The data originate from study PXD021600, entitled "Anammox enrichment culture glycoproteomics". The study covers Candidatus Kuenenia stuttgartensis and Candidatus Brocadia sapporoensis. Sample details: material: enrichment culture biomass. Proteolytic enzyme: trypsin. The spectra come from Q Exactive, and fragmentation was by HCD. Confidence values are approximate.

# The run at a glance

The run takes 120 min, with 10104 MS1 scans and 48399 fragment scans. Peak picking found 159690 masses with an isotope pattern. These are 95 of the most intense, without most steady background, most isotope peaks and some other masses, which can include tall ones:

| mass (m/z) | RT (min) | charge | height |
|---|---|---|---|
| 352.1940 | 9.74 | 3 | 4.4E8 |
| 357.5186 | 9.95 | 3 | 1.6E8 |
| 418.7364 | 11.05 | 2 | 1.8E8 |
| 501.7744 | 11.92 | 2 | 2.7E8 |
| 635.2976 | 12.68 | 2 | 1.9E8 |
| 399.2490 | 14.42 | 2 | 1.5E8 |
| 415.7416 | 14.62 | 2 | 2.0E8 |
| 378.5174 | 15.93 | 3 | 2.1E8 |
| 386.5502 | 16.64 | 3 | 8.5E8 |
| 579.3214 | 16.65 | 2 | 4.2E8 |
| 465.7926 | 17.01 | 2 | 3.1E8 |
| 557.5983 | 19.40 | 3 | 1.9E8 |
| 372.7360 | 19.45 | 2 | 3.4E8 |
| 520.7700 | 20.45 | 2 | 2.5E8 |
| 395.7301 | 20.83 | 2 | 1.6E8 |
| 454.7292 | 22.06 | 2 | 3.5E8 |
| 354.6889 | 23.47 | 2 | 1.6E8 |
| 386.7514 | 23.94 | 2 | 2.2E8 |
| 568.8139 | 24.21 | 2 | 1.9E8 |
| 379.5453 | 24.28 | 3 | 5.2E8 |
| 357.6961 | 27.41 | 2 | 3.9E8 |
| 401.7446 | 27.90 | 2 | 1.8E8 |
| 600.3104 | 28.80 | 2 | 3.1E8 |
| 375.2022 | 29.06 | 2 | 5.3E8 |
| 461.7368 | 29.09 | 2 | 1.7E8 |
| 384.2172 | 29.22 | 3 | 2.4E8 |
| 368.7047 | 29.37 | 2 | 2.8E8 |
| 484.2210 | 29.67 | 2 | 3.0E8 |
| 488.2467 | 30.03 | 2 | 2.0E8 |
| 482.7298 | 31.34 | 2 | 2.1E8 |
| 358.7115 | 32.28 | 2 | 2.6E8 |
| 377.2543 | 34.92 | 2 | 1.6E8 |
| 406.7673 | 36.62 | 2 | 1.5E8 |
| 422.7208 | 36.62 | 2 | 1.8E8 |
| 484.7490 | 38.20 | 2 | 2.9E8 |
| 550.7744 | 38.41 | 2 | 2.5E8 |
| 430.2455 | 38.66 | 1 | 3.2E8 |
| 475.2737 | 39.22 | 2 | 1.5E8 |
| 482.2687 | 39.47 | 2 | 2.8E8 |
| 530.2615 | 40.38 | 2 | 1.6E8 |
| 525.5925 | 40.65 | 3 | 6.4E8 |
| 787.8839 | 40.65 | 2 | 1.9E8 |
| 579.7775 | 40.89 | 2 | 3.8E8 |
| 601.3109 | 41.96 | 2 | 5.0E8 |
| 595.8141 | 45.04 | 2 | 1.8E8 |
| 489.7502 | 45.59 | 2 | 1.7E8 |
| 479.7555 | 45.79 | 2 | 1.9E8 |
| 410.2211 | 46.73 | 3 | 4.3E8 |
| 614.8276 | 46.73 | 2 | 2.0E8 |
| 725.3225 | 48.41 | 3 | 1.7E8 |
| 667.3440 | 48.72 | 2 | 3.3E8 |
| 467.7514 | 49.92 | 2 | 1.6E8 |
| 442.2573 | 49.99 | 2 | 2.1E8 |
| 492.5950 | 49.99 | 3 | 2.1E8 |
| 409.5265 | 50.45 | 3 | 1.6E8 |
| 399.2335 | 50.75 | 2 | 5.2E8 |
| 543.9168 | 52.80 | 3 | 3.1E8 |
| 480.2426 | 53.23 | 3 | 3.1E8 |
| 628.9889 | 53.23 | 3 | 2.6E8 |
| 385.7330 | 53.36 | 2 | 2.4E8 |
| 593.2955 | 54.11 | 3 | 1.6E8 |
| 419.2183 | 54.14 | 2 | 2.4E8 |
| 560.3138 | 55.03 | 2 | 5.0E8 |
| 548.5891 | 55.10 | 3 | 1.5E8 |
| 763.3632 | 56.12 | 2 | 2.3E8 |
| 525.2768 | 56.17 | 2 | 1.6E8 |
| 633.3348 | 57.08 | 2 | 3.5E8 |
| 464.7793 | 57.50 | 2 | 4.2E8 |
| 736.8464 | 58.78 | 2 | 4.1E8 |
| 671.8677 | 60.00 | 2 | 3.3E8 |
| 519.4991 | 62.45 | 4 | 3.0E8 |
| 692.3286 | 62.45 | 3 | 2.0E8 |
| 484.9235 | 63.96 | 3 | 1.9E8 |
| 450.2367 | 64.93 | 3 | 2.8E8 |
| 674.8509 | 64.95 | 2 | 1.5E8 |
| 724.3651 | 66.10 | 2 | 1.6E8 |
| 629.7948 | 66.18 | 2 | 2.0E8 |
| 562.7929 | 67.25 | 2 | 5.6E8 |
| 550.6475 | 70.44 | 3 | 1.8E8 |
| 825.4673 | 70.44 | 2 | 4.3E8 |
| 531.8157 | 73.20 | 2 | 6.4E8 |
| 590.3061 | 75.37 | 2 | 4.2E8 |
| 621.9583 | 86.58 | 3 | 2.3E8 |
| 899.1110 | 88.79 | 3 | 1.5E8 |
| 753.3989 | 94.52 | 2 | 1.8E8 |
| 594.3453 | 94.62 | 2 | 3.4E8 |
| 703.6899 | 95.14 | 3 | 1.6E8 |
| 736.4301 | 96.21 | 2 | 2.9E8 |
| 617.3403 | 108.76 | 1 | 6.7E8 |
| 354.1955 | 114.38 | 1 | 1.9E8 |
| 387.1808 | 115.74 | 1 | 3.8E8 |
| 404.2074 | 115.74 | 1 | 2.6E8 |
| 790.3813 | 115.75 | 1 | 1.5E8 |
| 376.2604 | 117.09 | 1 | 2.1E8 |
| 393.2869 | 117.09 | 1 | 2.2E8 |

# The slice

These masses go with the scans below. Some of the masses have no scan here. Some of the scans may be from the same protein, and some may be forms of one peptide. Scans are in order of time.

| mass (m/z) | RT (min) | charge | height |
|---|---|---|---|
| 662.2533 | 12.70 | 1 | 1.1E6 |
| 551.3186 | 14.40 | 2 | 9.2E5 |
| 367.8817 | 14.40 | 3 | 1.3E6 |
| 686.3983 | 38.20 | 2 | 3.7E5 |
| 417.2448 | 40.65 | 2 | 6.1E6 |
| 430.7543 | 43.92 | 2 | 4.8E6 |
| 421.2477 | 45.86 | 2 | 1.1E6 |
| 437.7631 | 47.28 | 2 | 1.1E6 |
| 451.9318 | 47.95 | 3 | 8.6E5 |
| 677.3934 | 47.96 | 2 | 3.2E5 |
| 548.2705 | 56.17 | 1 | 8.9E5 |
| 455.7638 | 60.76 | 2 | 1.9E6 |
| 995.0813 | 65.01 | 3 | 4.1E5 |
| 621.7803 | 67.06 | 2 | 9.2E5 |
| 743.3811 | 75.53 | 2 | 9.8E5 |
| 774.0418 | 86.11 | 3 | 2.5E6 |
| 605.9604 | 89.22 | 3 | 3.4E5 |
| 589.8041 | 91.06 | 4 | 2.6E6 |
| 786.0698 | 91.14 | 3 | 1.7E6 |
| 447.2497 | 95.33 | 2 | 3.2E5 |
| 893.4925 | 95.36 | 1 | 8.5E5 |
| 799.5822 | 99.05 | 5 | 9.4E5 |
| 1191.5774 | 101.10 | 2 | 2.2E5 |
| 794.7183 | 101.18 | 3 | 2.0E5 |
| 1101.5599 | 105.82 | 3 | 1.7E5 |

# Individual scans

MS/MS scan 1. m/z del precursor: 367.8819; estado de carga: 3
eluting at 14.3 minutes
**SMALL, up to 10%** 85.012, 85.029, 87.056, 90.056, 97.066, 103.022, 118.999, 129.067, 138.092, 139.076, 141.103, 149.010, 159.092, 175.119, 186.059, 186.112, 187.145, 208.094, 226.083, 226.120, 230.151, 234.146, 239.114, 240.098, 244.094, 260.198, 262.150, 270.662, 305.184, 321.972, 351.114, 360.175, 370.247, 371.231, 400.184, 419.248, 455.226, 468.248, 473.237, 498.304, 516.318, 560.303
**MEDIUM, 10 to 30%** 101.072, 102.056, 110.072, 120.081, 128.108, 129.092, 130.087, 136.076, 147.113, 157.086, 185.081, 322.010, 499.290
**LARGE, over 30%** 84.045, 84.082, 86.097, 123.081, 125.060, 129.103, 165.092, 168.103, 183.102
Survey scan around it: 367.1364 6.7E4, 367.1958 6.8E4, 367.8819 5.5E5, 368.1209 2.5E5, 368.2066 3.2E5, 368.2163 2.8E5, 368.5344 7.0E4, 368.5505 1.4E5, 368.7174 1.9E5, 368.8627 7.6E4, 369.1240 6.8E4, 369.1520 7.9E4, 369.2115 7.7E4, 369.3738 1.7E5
Best candidate: TKNELQQLK, probability 99%
Annotated peaks: 84.05 = immonium E-H2O | 84.08 = immonium K-NH3 | 86.10 = immonium L/I | 87.06 = immonium N | 101.07 = immonium Q | 102.06 = immonium E | 129.10 = y1-H2O | 130.09 = y1-NH3 | 147.11 = y1 | 230.15 = b2 | 260.20 = y2 | 370.25 = y3-H2O | 371.23 = y3-NH3 | 455.23 = b4-H2O | 473.24 = b4 | 498.30 = y4-H2O | 499.29 = y4-NH3 | 516.32 = y4

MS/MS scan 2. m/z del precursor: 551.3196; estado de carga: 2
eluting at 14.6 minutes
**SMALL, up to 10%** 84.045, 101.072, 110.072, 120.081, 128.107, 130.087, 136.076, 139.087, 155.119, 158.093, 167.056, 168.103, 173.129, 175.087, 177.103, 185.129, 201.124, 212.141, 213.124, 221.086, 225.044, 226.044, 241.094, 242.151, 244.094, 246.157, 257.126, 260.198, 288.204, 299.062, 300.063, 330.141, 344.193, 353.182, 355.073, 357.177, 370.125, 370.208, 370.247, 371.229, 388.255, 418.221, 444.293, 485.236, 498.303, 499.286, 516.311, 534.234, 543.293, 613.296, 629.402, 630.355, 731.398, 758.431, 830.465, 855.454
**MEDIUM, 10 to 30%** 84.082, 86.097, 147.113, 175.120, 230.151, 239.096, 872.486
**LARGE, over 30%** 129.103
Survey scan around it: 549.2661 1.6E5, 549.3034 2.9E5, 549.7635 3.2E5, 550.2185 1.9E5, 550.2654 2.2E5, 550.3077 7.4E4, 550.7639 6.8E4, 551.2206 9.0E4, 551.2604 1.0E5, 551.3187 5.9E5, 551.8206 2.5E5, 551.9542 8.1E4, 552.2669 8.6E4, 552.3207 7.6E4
The same neutral mass as scan 1, in a different charge state and at about the same time. Recurring here: that scan's b2, y1, y2 and y4.
Best candidate: TKNELQQLK, probability 99%
Annotated peaks: 84.05 = immonium E-H2O | 84.08 = immonium K-NH3 | 86.10 = immonium L/I | 101.07 = immonium Q | 129.10 = y1-H2O | 130.09 = y1-NH3 | 147.11 = y1 | 212.14 = b2-H2O | 213.12 = b2-NH3 | 230.15 = b2 | 260.20 = y2 | 344.19 = b3 | 357.18 = internal NEL | 370.21 = internal LQQ | 370.25 = y3-H2O | 371.23 = y3-NH3 | 388.26 = y3 | 485.24 = internal NELQ | 498.30 = y4-H2O | 499.29 = y4-NH3 | 516.31 = y4 | 629.40 = y5 | 758.43 = y6 | 855.45 = y7-NH3 | 872.49 = y7

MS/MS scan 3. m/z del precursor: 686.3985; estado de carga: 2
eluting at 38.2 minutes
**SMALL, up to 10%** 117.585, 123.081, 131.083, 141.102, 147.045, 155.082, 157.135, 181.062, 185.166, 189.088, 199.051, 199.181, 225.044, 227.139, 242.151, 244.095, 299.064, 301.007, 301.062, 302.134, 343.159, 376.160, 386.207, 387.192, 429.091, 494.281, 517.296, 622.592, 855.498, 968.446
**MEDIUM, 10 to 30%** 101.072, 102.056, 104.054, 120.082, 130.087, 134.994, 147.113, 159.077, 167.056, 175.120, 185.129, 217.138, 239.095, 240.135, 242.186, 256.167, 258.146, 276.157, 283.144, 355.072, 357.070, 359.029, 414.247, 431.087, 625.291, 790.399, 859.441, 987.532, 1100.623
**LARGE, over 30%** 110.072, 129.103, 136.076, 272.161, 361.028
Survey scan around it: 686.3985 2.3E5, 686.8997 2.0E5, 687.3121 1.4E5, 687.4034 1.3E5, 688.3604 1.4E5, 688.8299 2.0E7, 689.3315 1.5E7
Best candidate: SAILKENVLQEK, probability 95%
Annotated peaks: 101.07 = immonium Q | 102.06 = immonium E | 129.10 = y1-H2O | 130.09 = y1-NH3 | 131.08 = a2 | 147.11 = y1 | 159.08 = b2 | 258.15 = y2-H2O | 272.16 = b3 | 276.16 = y2 | 386.21 = y3-H2O | 387.19 = y3-NH3 | 494.28 = y8++ | 517.30 = y4 | 855.50 = b8 | 859.44 = y7 | 987.53 = y8 | 1100.62 = y9

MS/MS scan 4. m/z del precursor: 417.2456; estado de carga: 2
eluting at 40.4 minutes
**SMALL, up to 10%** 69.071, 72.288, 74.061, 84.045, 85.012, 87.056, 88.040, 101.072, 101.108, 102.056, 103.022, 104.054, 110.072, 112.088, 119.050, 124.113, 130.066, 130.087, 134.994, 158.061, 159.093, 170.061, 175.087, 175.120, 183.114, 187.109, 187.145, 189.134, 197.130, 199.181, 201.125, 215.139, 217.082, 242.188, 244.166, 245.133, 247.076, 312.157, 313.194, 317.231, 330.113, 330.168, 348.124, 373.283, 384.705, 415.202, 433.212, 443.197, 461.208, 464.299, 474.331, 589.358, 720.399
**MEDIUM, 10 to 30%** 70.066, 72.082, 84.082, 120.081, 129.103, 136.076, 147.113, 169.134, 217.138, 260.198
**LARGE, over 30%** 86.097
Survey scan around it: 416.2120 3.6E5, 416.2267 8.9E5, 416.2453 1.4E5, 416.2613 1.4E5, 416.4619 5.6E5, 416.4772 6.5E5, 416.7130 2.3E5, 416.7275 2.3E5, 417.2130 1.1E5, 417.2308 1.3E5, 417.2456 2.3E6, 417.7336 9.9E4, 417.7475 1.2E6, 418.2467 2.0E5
Best candidate: IMDTIIK, probability 99%
Annotated peaks: 74.06 = immonium T | 84.08 = immonium K-NH3 | 86.10 = immonium L/I | 88.04 = immonium D | 101.11 = immonium K | 104.05 = immonium M | 129.10 = y1-H2O | 130.09 = y1-NH3 | 147.11 = y1 | 187.15 = internal TI-CO | 197.13 = internal TI-H2O | 215.14 = internal TI | 217.08 = internal DT | 217.14 = a2 | 242.19 = y2-H2O | 245.13 = b2 | 247.08 = internal MD | 260.20 = y2 | 312.16 = internal DTI-H2O | 330.11 = internal MDT-H2O | 330.17 = internal DTI | 348.12 = internal MDT | 373.28 = y3 | 433.21 = a4 | 443.20 = b4-H2O | 461.21 = b4 | 474.33 = y4 | 589.36 = y5 | 720.40 = y6

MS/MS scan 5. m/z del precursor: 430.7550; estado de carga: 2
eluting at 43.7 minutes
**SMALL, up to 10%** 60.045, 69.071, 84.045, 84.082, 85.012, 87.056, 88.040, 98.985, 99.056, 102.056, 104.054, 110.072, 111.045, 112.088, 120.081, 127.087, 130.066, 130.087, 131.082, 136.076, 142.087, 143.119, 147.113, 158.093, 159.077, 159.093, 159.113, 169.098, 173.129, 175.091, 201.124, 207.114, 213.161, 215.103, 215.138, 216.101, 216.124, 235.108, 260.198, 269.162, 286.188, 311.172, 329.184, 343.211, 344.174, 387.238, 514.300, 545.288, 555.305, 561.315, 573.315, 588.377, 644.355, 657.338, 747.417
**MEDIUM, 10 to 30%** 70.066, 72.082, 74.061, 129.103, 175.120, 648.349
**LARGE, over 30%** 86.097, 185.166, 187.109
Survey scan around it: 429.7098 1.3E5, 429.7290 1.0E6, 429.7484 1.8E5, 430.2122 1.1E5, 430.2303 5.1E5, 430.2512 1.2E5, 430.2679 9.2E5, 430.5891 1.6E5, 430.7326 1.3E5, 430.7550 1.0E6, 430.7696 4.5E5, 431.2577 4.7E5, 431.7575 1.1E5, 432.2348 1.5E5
Best candidate: IVSSIWR, probability 90%
Annotated peaks: 60.05 = immonium S | 72.08 = immonium V | 86.10 = immonium L/I | 112.09 = immonium R-NH3 | 158.09 = y1-NH3 | 159.09 = immonium W | 159.11 = internal VS-CO | 169.10 = internal VS-H2O | 173.13 = internal SI-CO | 175.12 = y1 | 185.17 = a2 | 187.11 = internal VS | 201.12 = internal SI | 213.16 = b2 | 344.17 = y2-NH3 | 561.32 = y4 | 648.35 = y5 | 747.42 = y6

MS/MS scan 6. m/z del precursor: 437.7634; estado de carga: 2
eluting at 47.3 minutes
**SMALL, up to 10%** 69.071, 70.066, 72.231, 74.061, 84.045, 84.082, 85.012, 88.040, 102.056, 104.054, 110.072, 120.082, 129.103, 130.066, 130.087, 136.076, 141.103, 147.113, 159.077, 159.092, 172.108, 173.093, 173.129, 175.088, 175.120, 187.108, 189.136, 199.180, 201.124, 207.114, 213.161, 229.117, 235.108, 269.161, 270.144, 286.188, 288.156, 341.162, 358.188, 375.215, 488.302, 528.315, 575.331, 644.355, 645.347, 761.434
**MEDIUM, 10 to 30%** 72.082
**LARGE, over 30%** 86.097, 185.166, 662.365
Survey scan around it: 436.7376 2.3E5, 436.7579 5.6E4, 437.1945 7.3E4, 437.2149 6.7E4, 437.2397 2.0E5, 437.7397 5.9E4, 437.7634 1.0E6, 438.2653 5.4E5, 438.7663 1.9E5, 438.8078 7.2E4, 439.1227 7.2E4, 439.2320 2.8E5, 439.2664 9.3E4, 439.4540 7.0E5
Compared with scan 5, the neutral mass is about 14.02 Da heavier. Shared peaks include scan 5's b2. Shifted by that mass: scan 5's y1 to 189.14, y4 to 575.33, y5 to 662.37, y6 to 761.43.
Best candidate: IVSSIWR[+14.0157], probability 90%
Annotated peaks: 72.08 = immonium V | 86.10 = immonium L/I | 159.09 = immonium W | 172.11 = y1-NH3 | 173.13 = internal SI-CO | 185.17 = a2 | 187.11 = internal VS | 189.14 = y1 | 201.12 = internal SI | 213.16 = b2 | 270.14 = internal SSI-H2O | 288.16 = internal SSI | 358.19 = y2-NH3 | 375.22 = y2 | 488.30 = y3 | 575.33 = y4 | 644.36 = y5-H2O | 645.35 = y5-NH3 | 662.37 = y5 | 761.43 = y6

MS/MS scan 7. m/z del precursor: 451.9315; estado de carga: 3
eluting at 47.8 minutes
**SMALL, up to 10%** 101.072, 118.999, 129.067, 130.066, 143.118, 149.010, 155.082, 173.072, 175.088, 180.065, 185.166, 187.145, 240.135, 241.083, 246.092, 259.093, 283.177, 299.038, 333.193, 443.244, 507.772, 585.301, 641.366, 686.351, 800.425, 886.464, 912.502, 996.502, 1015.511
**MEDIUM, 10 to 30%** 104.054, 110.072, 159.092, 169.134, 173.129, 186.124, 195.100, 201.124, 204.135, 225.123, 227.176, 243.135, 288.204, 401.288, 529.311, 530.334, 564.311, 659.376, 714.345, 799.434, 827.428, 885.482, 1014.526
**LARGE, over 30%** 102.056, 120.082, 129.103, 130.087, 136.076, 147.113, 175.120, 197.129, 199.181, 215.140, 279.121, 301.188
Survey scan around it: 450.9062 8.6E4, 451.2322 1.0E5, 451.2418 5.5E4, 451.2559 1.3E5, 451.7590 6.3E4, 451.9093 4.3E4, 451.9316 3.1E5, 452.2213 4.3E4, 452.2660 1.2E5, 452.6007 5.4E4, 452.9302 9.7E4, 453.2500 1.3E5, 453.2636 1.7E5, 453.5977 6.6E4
Best candidate: LLIEADREIPGK, probability 99%
Annotated peaks: 102.06 = immonium E | 129.10 = y1-H2O | 130.09 = y1-NH3 | 147.11 = y1 | 186.12 = y2-H2O | 199.18 = a2 | 204.14 = y2 | 227.18 = b2 | 283.18 = y3-H2O | 301.19 = y3 | 443.24 = y8++ | 507.77 = y9++ | 564.31 = y10++ | 885.48 = y8 | 1014.53 = y9

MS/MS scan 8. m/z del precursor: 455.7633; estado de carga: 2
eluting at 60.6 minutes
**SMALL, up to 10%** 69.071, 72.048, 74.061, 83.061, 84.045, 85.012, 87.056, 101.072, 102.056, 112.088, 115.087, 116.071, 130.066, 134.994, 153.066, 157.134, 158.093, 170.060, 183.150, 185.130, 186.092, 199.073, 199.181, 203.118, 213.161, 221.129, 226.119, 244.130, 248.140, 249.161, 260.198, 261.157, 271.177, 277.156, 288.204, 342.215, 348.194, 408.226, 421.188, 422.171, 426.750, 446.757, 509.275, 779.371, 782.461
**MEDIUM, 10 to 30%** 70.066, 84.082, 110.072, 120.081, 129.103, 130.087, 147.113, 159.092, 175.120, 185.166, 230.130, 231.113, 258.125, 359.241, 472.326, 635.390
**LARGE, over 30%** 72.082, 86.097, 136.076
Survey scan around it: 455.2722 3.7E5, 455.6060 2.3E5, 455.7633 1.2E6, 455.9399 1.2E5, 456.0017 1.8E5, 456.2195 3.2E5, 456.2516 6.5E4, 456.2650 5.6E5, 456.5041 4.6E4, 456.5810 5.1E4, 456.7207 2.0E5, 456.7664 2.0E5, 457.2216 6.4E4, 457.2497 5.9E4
Best candidate: QFYLALR, probability 99%
Annotated peaks: 84.05 = immonium Q-NH3 | 86.10 = immonium L/I | 101.07 = a1 | 112.09 = immonium R-NH3 | 120.08 = immonium F | 136.08 = immonium Y | 157.13 = internal LA-CO | 158.09 = y1-NH3 | 175.12 = y1 | 185.13 = internal LA | 248.14 = a2 | 249.16 = internal YL-CO | 258.13 = b2-H2O | 271.18 = y2-NH3 | 277.16 = internal YL | 288.20 = y2 | 342.22 = y3-NH3 | 348.19 = internal YLA | 359.24 = y3 | 421.19 = b3-H2O | 422.17 = b3-NH3 | 446.76 = prec-H2O++ | 472.33 = y4 | 635.39 = y5 | 782.46 = y6

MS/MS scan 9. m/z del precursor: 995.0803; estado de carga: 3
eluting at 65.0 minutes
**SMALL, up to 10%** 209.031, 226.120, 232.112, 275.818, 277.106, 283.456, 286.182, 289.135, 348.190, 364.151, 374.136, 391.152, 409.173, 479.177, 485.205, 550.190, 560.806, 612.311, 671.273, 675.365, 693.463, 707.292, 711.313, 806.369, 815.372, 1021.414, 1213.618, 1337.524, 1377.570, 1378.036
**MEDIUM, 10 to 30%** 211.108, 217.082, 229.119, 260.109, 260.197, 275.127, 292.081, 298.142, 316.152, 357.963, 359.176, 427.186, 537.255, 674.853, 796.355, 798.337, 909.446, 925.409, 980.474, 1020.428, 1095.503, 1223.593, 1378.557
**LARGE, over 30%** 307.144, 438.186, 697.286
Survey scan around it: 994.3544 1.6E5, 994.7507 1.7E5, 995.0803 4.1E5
Best candidate: unassigned

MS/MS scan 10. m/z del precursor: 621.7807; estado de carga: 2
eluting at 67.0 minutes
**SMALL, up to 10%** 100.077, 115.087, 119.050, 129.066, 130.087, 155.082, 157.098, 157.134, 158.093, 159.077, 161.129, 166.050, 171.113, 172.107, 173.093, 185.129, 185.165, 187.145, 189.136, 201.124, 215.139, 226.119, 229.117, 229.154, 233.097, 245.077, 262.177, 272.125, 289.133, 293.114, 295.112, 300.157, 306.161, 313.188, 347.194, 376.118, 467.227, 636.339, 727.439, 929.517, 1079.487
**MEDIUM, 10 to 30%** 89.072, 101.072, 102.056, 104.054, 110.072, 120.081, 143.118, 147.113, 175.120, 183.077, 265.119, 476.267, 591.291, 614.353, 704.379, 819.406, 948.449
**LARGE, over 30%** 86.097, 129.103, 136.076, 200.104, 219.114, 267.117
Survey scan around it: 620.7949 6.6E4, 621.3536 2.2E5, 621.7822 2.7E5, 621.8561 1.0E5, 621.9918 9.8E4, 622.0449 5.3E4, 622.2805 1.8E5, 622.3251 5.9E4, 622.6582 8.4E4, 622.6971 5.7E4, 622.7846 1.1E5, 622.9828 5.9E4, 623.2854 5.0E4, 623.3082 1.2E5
Best candidate: YMEDIDAVMR, probability 99%
Annotated peaks: 86.10 = immonium L/I | 102.06 = immonium E | 104.05 = immonium M | 136.08 = immonium Y | 143.12 = internal AV-CO | 158.09 = y1-NH3 | 171.11 = internal AV | 175.12 = y1 | 201.12 = internal DI-CO | 229.12 = internal DI | 245.08 = internal ED | 267.12 = a2 | 289.13 = y2-NH3 | 295.11 = b2 | 300.16 = internal IDA | 306.16 = y2 | 376.12 = internal MED | 476.27 = y4 | 591.29 = y5 | 704.38 = y6 | 819.41 = y7 | 948.45 = y8 | 1079.49 = y9

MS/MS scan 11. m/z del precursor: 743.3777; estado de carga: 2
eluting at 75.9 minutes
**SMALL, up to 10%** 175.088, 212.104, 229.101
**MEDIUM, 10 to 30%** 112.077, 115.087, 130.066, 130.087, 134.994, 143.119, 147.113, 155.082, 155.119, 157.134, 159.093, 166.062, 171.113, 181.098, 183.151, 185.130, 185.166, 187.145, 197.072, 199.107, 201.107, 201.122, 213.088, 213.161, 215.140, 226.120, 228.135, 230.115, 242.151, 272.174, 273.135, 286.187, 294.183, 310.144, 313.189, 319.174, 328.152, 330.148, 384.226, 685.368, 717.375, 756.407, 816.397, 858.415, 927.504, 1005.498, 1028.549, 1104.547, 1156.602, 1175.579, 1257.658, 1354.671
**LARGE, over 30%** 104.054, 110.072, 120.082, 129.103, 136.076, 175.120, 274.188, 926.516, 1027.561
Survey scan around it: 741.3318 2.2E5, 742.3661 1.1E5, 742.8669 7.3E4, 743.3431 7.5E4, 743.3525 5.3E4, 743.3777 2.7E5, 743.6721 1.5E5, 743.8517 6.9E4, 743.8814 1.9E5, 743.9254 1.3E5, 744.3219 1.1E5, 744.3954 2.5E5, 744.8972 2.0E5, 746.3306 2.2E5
Best candidate: MPTETGIAAIYRY, probability 99%
Annotated peaks: 104.05 = immonium M | 136.08 = immonium Y | 201.11 = a2 | 229.10 = b2 | 242.15 = internal GIA | 313.19 = internal GIAA | 328.15 = internal PTE | 330.15 = b3 | 685.37 = y5 | 756.41 = y6 | 926.52 = y8 | 1027.56 = y9 | 1156.60 = y10 | 1257.66 = y11

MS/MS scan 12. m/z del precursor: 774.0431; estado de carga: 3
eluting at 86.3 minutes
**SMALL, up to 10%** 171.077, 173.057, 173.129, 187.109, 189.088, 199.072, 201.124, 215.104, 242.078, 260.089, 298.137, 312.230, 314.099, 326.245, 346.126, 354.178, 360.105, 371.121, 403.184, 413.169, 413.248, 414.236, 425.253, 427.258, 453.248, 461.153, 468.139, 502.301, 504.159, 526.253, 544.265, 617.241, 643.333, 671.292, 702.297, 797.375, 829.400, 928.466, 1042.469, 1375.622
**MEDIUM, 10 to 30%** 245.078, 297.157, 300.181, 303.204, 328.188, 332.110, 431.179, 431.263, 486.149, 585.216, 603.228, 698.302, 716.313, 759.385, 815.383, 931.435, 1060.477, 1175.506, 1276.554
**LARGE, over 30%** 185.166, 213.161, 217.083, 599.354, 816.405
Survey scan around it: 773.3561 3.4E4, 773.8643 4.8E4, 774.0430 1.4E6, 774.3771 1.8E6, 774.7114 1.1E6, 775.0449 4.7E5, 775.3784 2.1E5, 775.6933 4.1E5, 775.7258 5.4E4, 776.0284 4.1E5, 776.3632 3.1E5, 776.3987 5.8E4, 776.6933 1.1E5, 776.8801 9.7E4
Best candidate: none found

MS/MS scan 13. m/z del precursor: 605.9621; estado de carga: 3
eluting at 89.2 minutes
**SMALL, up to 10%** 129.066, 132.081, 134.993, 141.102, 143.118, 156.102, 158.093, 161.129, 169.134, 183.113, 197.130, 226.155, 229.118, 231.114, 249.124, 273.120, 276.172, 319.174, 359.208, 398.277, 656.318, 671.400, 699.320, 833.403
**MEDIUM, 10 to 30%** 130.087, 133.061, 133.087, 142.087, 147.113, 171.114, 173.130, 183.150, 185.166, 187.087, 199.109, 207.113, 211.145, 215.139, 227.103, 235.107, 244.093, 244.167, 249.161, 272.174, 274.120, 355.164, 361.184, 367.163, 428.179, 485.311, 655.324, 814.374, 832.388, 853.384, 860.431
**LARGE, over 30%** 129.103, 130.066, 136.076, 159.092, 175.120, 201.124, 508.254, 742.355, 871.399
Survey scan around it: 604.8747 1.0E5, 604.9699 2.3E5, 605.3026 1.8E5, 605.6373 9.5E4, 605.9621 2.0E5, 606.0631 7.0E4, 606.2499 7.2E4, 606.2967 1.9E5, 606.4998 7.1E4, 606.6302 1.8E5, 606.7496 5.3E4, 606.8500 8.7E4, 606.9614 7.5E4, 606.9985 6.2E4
Best candidate: EFKPSNEIESFFADR, probability 99%
Annotated peaks: 158.09 = y1-NH3 | 175.12 = y1 | 249.12 = a2 | 273.12 = y2-NH3 | 361.18 = y3 | 428.18 = internal PSNE | 508.25 = y4 | 655.32 = y5 | 742.36 = y6 | 814.37 = b7-H2O | 832.39 = b7 | 853.38 = y7-H2O | 871.40 = y7

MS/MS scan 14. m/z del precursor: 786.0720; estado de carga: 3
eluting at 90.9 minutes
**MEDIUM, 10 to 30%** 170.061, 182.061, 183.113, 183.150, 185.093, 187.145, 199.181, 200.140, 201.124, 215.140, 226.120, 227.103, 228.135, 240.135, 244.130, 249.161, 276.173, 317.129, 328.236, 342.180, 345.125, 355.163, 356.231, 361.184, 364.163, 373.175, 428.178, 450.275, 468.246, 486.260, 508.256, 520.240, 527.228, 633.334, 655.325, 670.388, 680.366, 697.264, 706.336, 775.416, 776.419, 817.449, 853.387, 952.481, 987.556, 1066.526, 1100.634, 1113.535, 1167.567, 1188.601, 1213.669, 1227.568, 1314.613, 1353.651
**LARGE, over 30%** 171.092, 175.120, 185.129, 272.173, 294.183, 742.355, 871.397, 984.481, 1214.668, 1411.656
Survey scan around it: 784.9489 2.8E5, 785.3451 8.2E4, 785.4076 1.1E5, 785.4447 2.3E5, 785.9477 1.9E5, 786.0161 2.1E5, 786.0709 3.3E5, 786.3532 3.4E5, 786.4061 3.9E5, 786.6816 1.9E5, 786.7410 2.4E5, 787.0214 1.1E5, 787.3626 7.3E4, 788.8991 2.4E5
Against scan 13, the neutral mass is about 540.33 Da heavier. Recurring here: that scan's y1, y3, y4, y5, y6 and y7.
Best candidate: AIIDKEFKPSNEIESFFADR, probability 99%
Annotated peaks: 175.12 = y1 | 185.13 = b2 | 355.16 = internal DKE-H2O | 361.18 = y3 | 373.18 = internal DKE | 428.18 = internal PSNE | 486.26 = internal IDKE | 508.26 = y4 | 520.24 = internal DKEF | 655.33 = y5 | 670.39 = b6 | 706.34 = y12++ | 742.36 = y6 | 817.45 = b7 | 853.39 = y7-H2O | 871.40 = y7 | 984.48 = y8 | 1113.54 = y9 | 1227.57 = y10 | 1314.61 = y11 | 1411.66 = y12

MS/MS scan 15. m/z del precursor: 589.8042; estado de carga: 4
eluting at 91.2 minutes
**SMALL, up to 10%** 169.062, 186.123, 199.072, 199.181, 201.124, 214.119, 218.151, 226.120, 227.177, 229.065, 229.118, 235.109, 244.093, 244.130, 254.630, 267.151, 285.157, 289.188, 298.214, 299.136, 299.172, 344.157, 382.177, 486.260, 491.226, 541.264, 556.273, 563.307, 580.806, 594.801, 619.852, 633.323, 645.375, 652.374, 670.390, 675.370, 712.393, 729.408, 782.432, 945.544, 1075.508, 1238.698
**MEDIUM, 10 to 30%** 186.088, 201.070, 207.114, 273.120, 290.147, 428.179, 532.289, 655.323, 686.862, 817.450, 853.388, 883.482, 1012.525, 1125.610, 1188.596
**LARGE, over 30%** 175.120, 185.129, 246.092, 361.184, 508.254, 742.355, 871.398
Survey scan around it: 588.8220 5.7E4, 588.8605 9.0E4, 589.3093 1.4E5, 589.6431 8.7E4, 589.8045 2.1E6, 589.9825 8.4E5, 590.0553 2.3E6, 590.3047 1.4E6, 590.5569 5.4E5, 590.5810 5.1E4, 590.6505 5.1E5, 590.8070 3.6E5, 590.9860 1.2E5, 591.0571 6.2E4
Same neutral mass as scan 14, at another charge and at about the same time. Recurring here: scan 14's b2, b7, y1, y3, y4, y5, y6 and y7.
Best candidate: AIIDKEFKPSNEIESFFADR, probability 99%
Annotated peaks: 175.12 = y1 | 185.13 = b2 | 199.18 = internal II-CO | 201.12 = internal ID-CO | 207.11 = internal SF-CO | 227.18 = internal II | 229.12 = internal ID | 235.11 = internal SF | 244.09 = internal NE | 244.13 = internal DK | 254.63 = y4++ | 273.12 = y2-NH3 | 290.15 = y2 | 298.21 = b3 | 299.14 = internal PSN | 344.16 = y3-NH3 | 361.18 = y3 | 382.18 = internal SFF | 428.18 = internal PSNE | 486.26 = internal IDKE | 491.23 = y4-NH3 | 508.25 = y4 | 541.26 = internal PSNEI | 652.37 = b6-H2O | 655.32 = y5 | 686.86 = b12++ | 742.36 = y6 | 817.45 = b7 | 853.39 = y7-H2O | 871.40 = y7 | 945.54 = b8

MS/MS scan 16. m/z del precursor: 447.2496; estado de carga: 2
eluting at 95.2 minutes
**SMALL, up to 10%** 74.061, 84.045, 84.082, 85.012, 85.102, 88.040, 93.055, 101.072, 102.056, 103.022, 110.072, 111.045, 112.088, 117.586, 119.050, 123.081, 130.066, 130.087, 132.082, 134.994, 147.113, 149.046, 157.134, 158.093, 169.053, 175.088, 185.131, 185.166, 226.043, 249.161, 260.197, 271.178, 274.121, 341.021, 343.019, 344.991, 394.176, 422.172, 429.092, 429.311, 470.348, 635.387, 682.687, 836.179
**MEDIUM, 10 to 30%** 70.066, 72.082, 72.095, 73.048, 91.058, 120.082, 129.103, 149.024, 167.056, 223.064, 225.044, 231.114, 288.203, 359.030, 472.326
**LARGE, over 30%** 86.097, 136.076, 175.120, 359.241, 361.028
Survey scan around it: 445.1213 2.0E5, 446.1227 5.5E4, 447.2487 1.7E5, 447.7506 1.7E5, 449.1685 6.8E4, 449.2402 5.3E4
Against scan 8, the neutral mass is about 17.03 Da lighter. Recurring here: that scan's y1, y2, y3, y4 and y5.
Best candidate: [-17.0265]-QFYLALR, probability 99%
Annotated peaks: 84.05 = a1 | 86.10 = immonium L/I | 101.07 = immonium Q | 112.09 = immonium R-NH3 | 120.08 = immonium F | 136.08 = immonium Y | 157.13 = internal LA-CO | 158.09 = y1-NH3 | 175.12 = y1 | 185.13 = internal LA | 231.11 = a2 | 271.18 = y2-NH3 | 288.20 = y2 | 359.24 = y3 | 394.18 = a3 | 422.17 = b3 | 472.33 = y4 | 635.39 = y5

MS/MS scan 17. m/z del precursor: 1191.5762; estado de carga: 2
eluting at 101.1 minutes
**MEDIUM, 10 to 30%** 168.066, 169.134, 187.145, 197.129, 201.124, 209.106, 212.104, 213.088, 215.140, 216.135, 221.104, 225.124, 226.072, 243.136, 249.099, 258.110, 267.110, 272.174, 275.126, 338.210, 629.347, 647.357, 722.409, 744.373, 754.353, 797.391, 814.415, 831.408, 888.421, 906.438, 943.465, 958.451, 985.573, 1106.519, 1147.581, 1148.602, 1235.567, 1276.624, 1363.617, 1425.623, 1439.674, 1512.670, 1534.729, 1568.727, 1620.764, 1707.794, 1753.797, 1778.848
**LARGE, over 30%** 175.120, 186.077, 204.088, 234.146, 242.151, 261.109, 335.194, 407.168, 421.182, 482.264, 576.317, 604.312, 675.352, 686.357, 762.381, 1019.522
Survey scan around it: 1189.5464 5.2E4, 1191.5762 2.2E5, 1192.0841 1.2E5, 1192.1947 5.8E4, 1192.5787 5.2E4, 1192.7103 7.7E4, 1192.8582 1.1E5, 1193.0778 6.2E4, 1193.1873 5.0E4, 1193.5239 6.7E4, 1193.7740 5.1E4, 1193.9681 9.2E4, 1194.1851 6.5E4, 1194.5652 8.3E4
Best candidate: [-17.0265]-QIIEHASSGIQEYEQGFFTSK, probability 99%
Annotated peaks: 197.13 = a2 | 209.11 = internal HA | 215.14 = internal IE-CO | 216.14 = y2-H2O | 225.12 = b2 | 234.15 = y2 | 242.15 = internal IQ | 243.14 = internal IE | 249.10 = internal EH-H2O | 258.11 = internal QE | 267.11 = internal EH | 335.19 = y3 | 338.21 = b3 | 482.26 = y4 | 576.32 = a5 | 604.31 = b5 | 647.36 = a6 | 675.35 = b6 | 686.36 = y6 | 744.37 = b7-H2O | 762.38 = b7 | 797.39 = y7-NH3 | 814.42 = y7 | 831.41 = b8-H2O | 888.42 = b9-H2O | 906.44 = b9 | 943.47 = y8 | 958.45 = y17++ | 1019.52 = b10 | 1106.52 = y9 | 1147.58 = b11 | 1235.57 = y10 | 1276.62 = b12 | 1363.62 = y11 | 1568.73 = b14 | 1620.76 = y14 | 1707.79 = y15 | 1778.85 = y16

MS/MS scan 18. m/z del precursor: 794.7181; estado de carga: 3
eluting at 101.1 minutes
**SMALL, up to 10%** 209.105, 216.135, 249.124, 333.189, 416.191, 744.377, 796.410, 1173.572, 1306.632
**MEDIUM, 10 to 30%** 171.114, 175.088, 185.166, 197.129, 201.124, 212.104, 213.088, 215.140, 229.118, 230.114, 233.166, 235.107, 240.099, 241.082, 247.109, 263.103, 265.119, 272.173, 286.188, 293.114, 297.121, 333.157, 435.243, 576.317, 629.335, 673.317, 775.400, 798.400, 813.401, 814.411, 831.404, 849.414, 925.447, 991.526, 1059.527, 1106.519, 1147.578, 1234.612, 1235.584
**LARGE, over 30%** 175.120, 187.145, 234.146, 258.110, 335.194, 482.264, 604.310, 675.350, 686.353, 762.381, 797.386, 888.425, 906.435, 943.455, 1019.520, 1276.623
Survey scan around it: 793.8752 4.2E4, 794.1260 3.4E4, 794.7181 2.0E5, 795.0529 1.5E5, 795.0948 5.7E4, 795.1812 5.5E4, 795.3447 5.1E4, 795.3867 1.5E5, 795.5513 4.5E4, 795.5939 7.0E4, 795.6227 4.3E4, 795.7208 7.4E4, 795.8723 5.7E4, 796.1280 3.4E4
Same neutral mass as scan 17, in a different charge state and at about the same time. Shared peaks include scan 17's b12, y2, y3, y4, y6, y7, y8 and y9.
Best candidate: [-17.0265]-QIIEHASSGIQEYEQGFFTSK, probability 99%
Annotated peaks: 171.11 = internal GI | 197.13 = a2 | 209.11 = internal HA | 216.14 = y2-H2O | 230.11 = internal QE-CO | 234.15 = y2 | 240.10 = internal QE-H2O | 249.12 = internal FT | 258.11 = internal QE | 265.12 = internal EY-CO | 293.11 = internal EY | 333.16 = internal QGF | 335.19 = y3 | 482.26 = y4 | 576.32 = a5 | 604.31 = b5 | 629.34 = y5 | 675.35 = b6 | 686.35 = y6 | 744.38 = b7-H2O | 762.38 = b7 | 796.41 = y7-H2O | 797.39 = y7-NH3 | 814.41 = y7 | 831.40 = b8-H2O | 849.41 = b8 | 888.43 = b9-H2O | 906.44 = b9 | 925.45 = y8-H2O | 943.46 = y8 | 991.53 = a10 | 1019.52 = b10 | 1106.52 = y9 | 1147.58 = b11 | 1276.62 = b12

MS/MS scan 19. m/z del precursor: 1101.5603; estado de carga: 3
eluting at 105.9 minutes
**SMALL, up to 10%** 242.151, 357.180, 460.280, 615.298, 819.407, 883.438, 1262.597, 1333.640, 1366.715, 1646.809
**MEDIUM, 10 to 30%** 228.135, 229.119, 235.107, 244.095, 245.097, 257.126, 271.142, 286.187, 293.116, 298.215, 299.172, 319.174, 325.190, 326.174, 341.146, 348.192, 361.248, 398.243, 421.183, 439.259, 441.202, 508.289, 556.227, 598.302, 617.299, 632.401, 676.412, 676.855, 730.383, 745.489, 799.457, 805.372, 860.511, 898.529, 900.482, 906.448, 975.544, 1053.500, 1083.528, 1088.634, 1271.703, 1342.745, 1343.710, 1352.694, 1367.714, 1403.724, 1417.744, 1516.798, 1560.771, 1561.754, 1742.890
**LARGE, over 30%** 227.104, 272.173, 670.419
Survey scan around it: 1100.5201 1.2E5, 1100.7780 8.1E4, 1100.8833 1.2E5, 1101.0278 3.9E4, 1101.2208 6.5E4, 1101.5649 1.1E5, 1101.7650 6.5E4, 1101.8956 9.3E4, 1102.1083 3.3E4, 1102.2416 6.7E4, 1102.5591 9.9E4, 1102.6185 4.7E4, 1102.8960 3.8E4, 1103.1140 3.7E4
Best candidate: INAATGDIKFDDLADPEVDDVLDDLGTLTLK, probability 90%
Annotated peaks: 228.14 = b2 | 257.13 = internal NAA | 299.17 = b3 | 326.17 = internal PEV | 361.25 = y3 | 441.20 = internal DPEV | 556.23 = internal PEVDD | 632.40 = y6 | 745.49 = y7 | 860.51 = y8 | 975.54 = y9 | 1088.63 = y10 | 1417.74 = y13 | 1516.80 = y14 | 1560.77 = b15 | 1742.89 = y16

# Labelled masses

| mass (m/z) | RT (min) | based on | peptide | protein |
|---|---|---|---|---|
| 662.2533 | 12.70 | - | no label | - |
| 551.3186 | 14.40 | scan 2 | TKNELQQLK | Uncharacterized protein (A0A2C9CJT6) |
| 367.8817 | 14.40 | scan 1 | TKNELQQLK | Uncharacterized protein (A0A2C9CJT6) |
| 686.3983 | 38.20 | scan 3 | SAILKENVLQEK | Uncharacterized protein (A0A2C9CJT6) |
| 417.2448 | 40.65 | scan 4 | IMDTIIK | Uncharacterized protein (A0A2C9CJT6) |
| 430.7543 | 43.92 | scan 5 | IVSSIWR | Uncharacterized protein (A0A2C9CJT6) |
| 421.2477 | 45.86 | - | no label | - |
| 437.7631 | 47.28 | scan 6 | IVSSIWR[+14.0157] | Uncharacterized protein (A0A2C9CJT6) |
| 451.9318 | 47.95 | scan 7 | LLIEADREIPGK | Uncharacterized protein (A0A2C9CJP8) |
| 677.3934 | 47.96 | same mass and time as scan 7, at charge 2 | LLIEADREIPGK | Uncharacterized protein (A0A2C9CJP8) |
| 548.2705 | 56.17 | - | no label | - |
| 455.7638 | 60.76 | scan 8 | QFYLALR | Uncharacterized protein (A0A2C9CJT6) |
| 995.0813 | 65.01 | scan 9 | no label | - |
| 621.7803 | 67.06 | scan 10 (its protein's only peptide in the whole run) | YMEDIDAVMR | Ammonium transporter (A0A2C9CJU7) (rests on one peptide) |
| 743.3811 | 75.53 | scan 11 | MPTETGIAAIYRY | Uncharacterized protein (A0A2C9CJP8) |
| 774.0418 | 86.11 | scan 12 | no label | - |
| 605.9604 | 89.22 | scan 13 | EFKPSNEIESFFADR | Uncharacterized protein (A0A2C9CJT6) |
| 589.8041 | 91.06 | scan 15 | AIIDKEFKPSNEIESFFADR | Uncharacterized protein (A0A2C9CJT6) |
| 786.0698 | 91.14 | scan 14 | AIIDKEFKPSNEIESFFADR | Uncharacterized protein (A0A2C9CJT6) |
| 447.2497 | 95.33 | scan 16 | [-17.0265]-QFYLALR | Uncharacterized protein (A0A2C9CJT6) |
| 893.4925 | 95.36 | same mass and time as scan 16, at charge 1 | [-17.0265]-QFYLALR | Uncharacterized protein (A0A2C9CJT6) |
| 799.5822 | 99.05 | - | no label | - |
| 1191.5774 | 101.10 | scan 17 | [-17.0265]-QIIEHASSGIQEYEQGFFTSK | Uncharacterized protein (A0A2C9CJT6) |
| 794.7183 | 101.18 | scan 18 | [-17.0265]-QIIEHASSGIQEYEQGFFTSK | Uncharacterized protein (A0A2C9CJT6) |
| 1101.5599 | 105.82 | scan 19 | INAATGDIKFDDLADPEVDDVLDDLGTLTLK | Uncharacterized protein (A0A2C9CJP8) |

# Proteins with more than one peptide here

- Scans 1, 2, 3, 4, 5, 6, 8, 13, 14, 15, 16, 17 and 18: 8 peptides of Uncharacterized protein (KSMBR1_3706, A0A2C9CJT6, Kuenenia stuttgartiensis). These scans cover residues 2-13, 26-32, 81-107, 117-137, 140-148 and 172-178 of its 199 residues.
- Scans 7, 11 and 19: 3 peptides of Uncharacterized protein (KsCSTR_28310, A0A2C9CJP8, Kuenenia stuttgartiensis). These scans cover residues 316-358 and 371-383 of its 383 residues.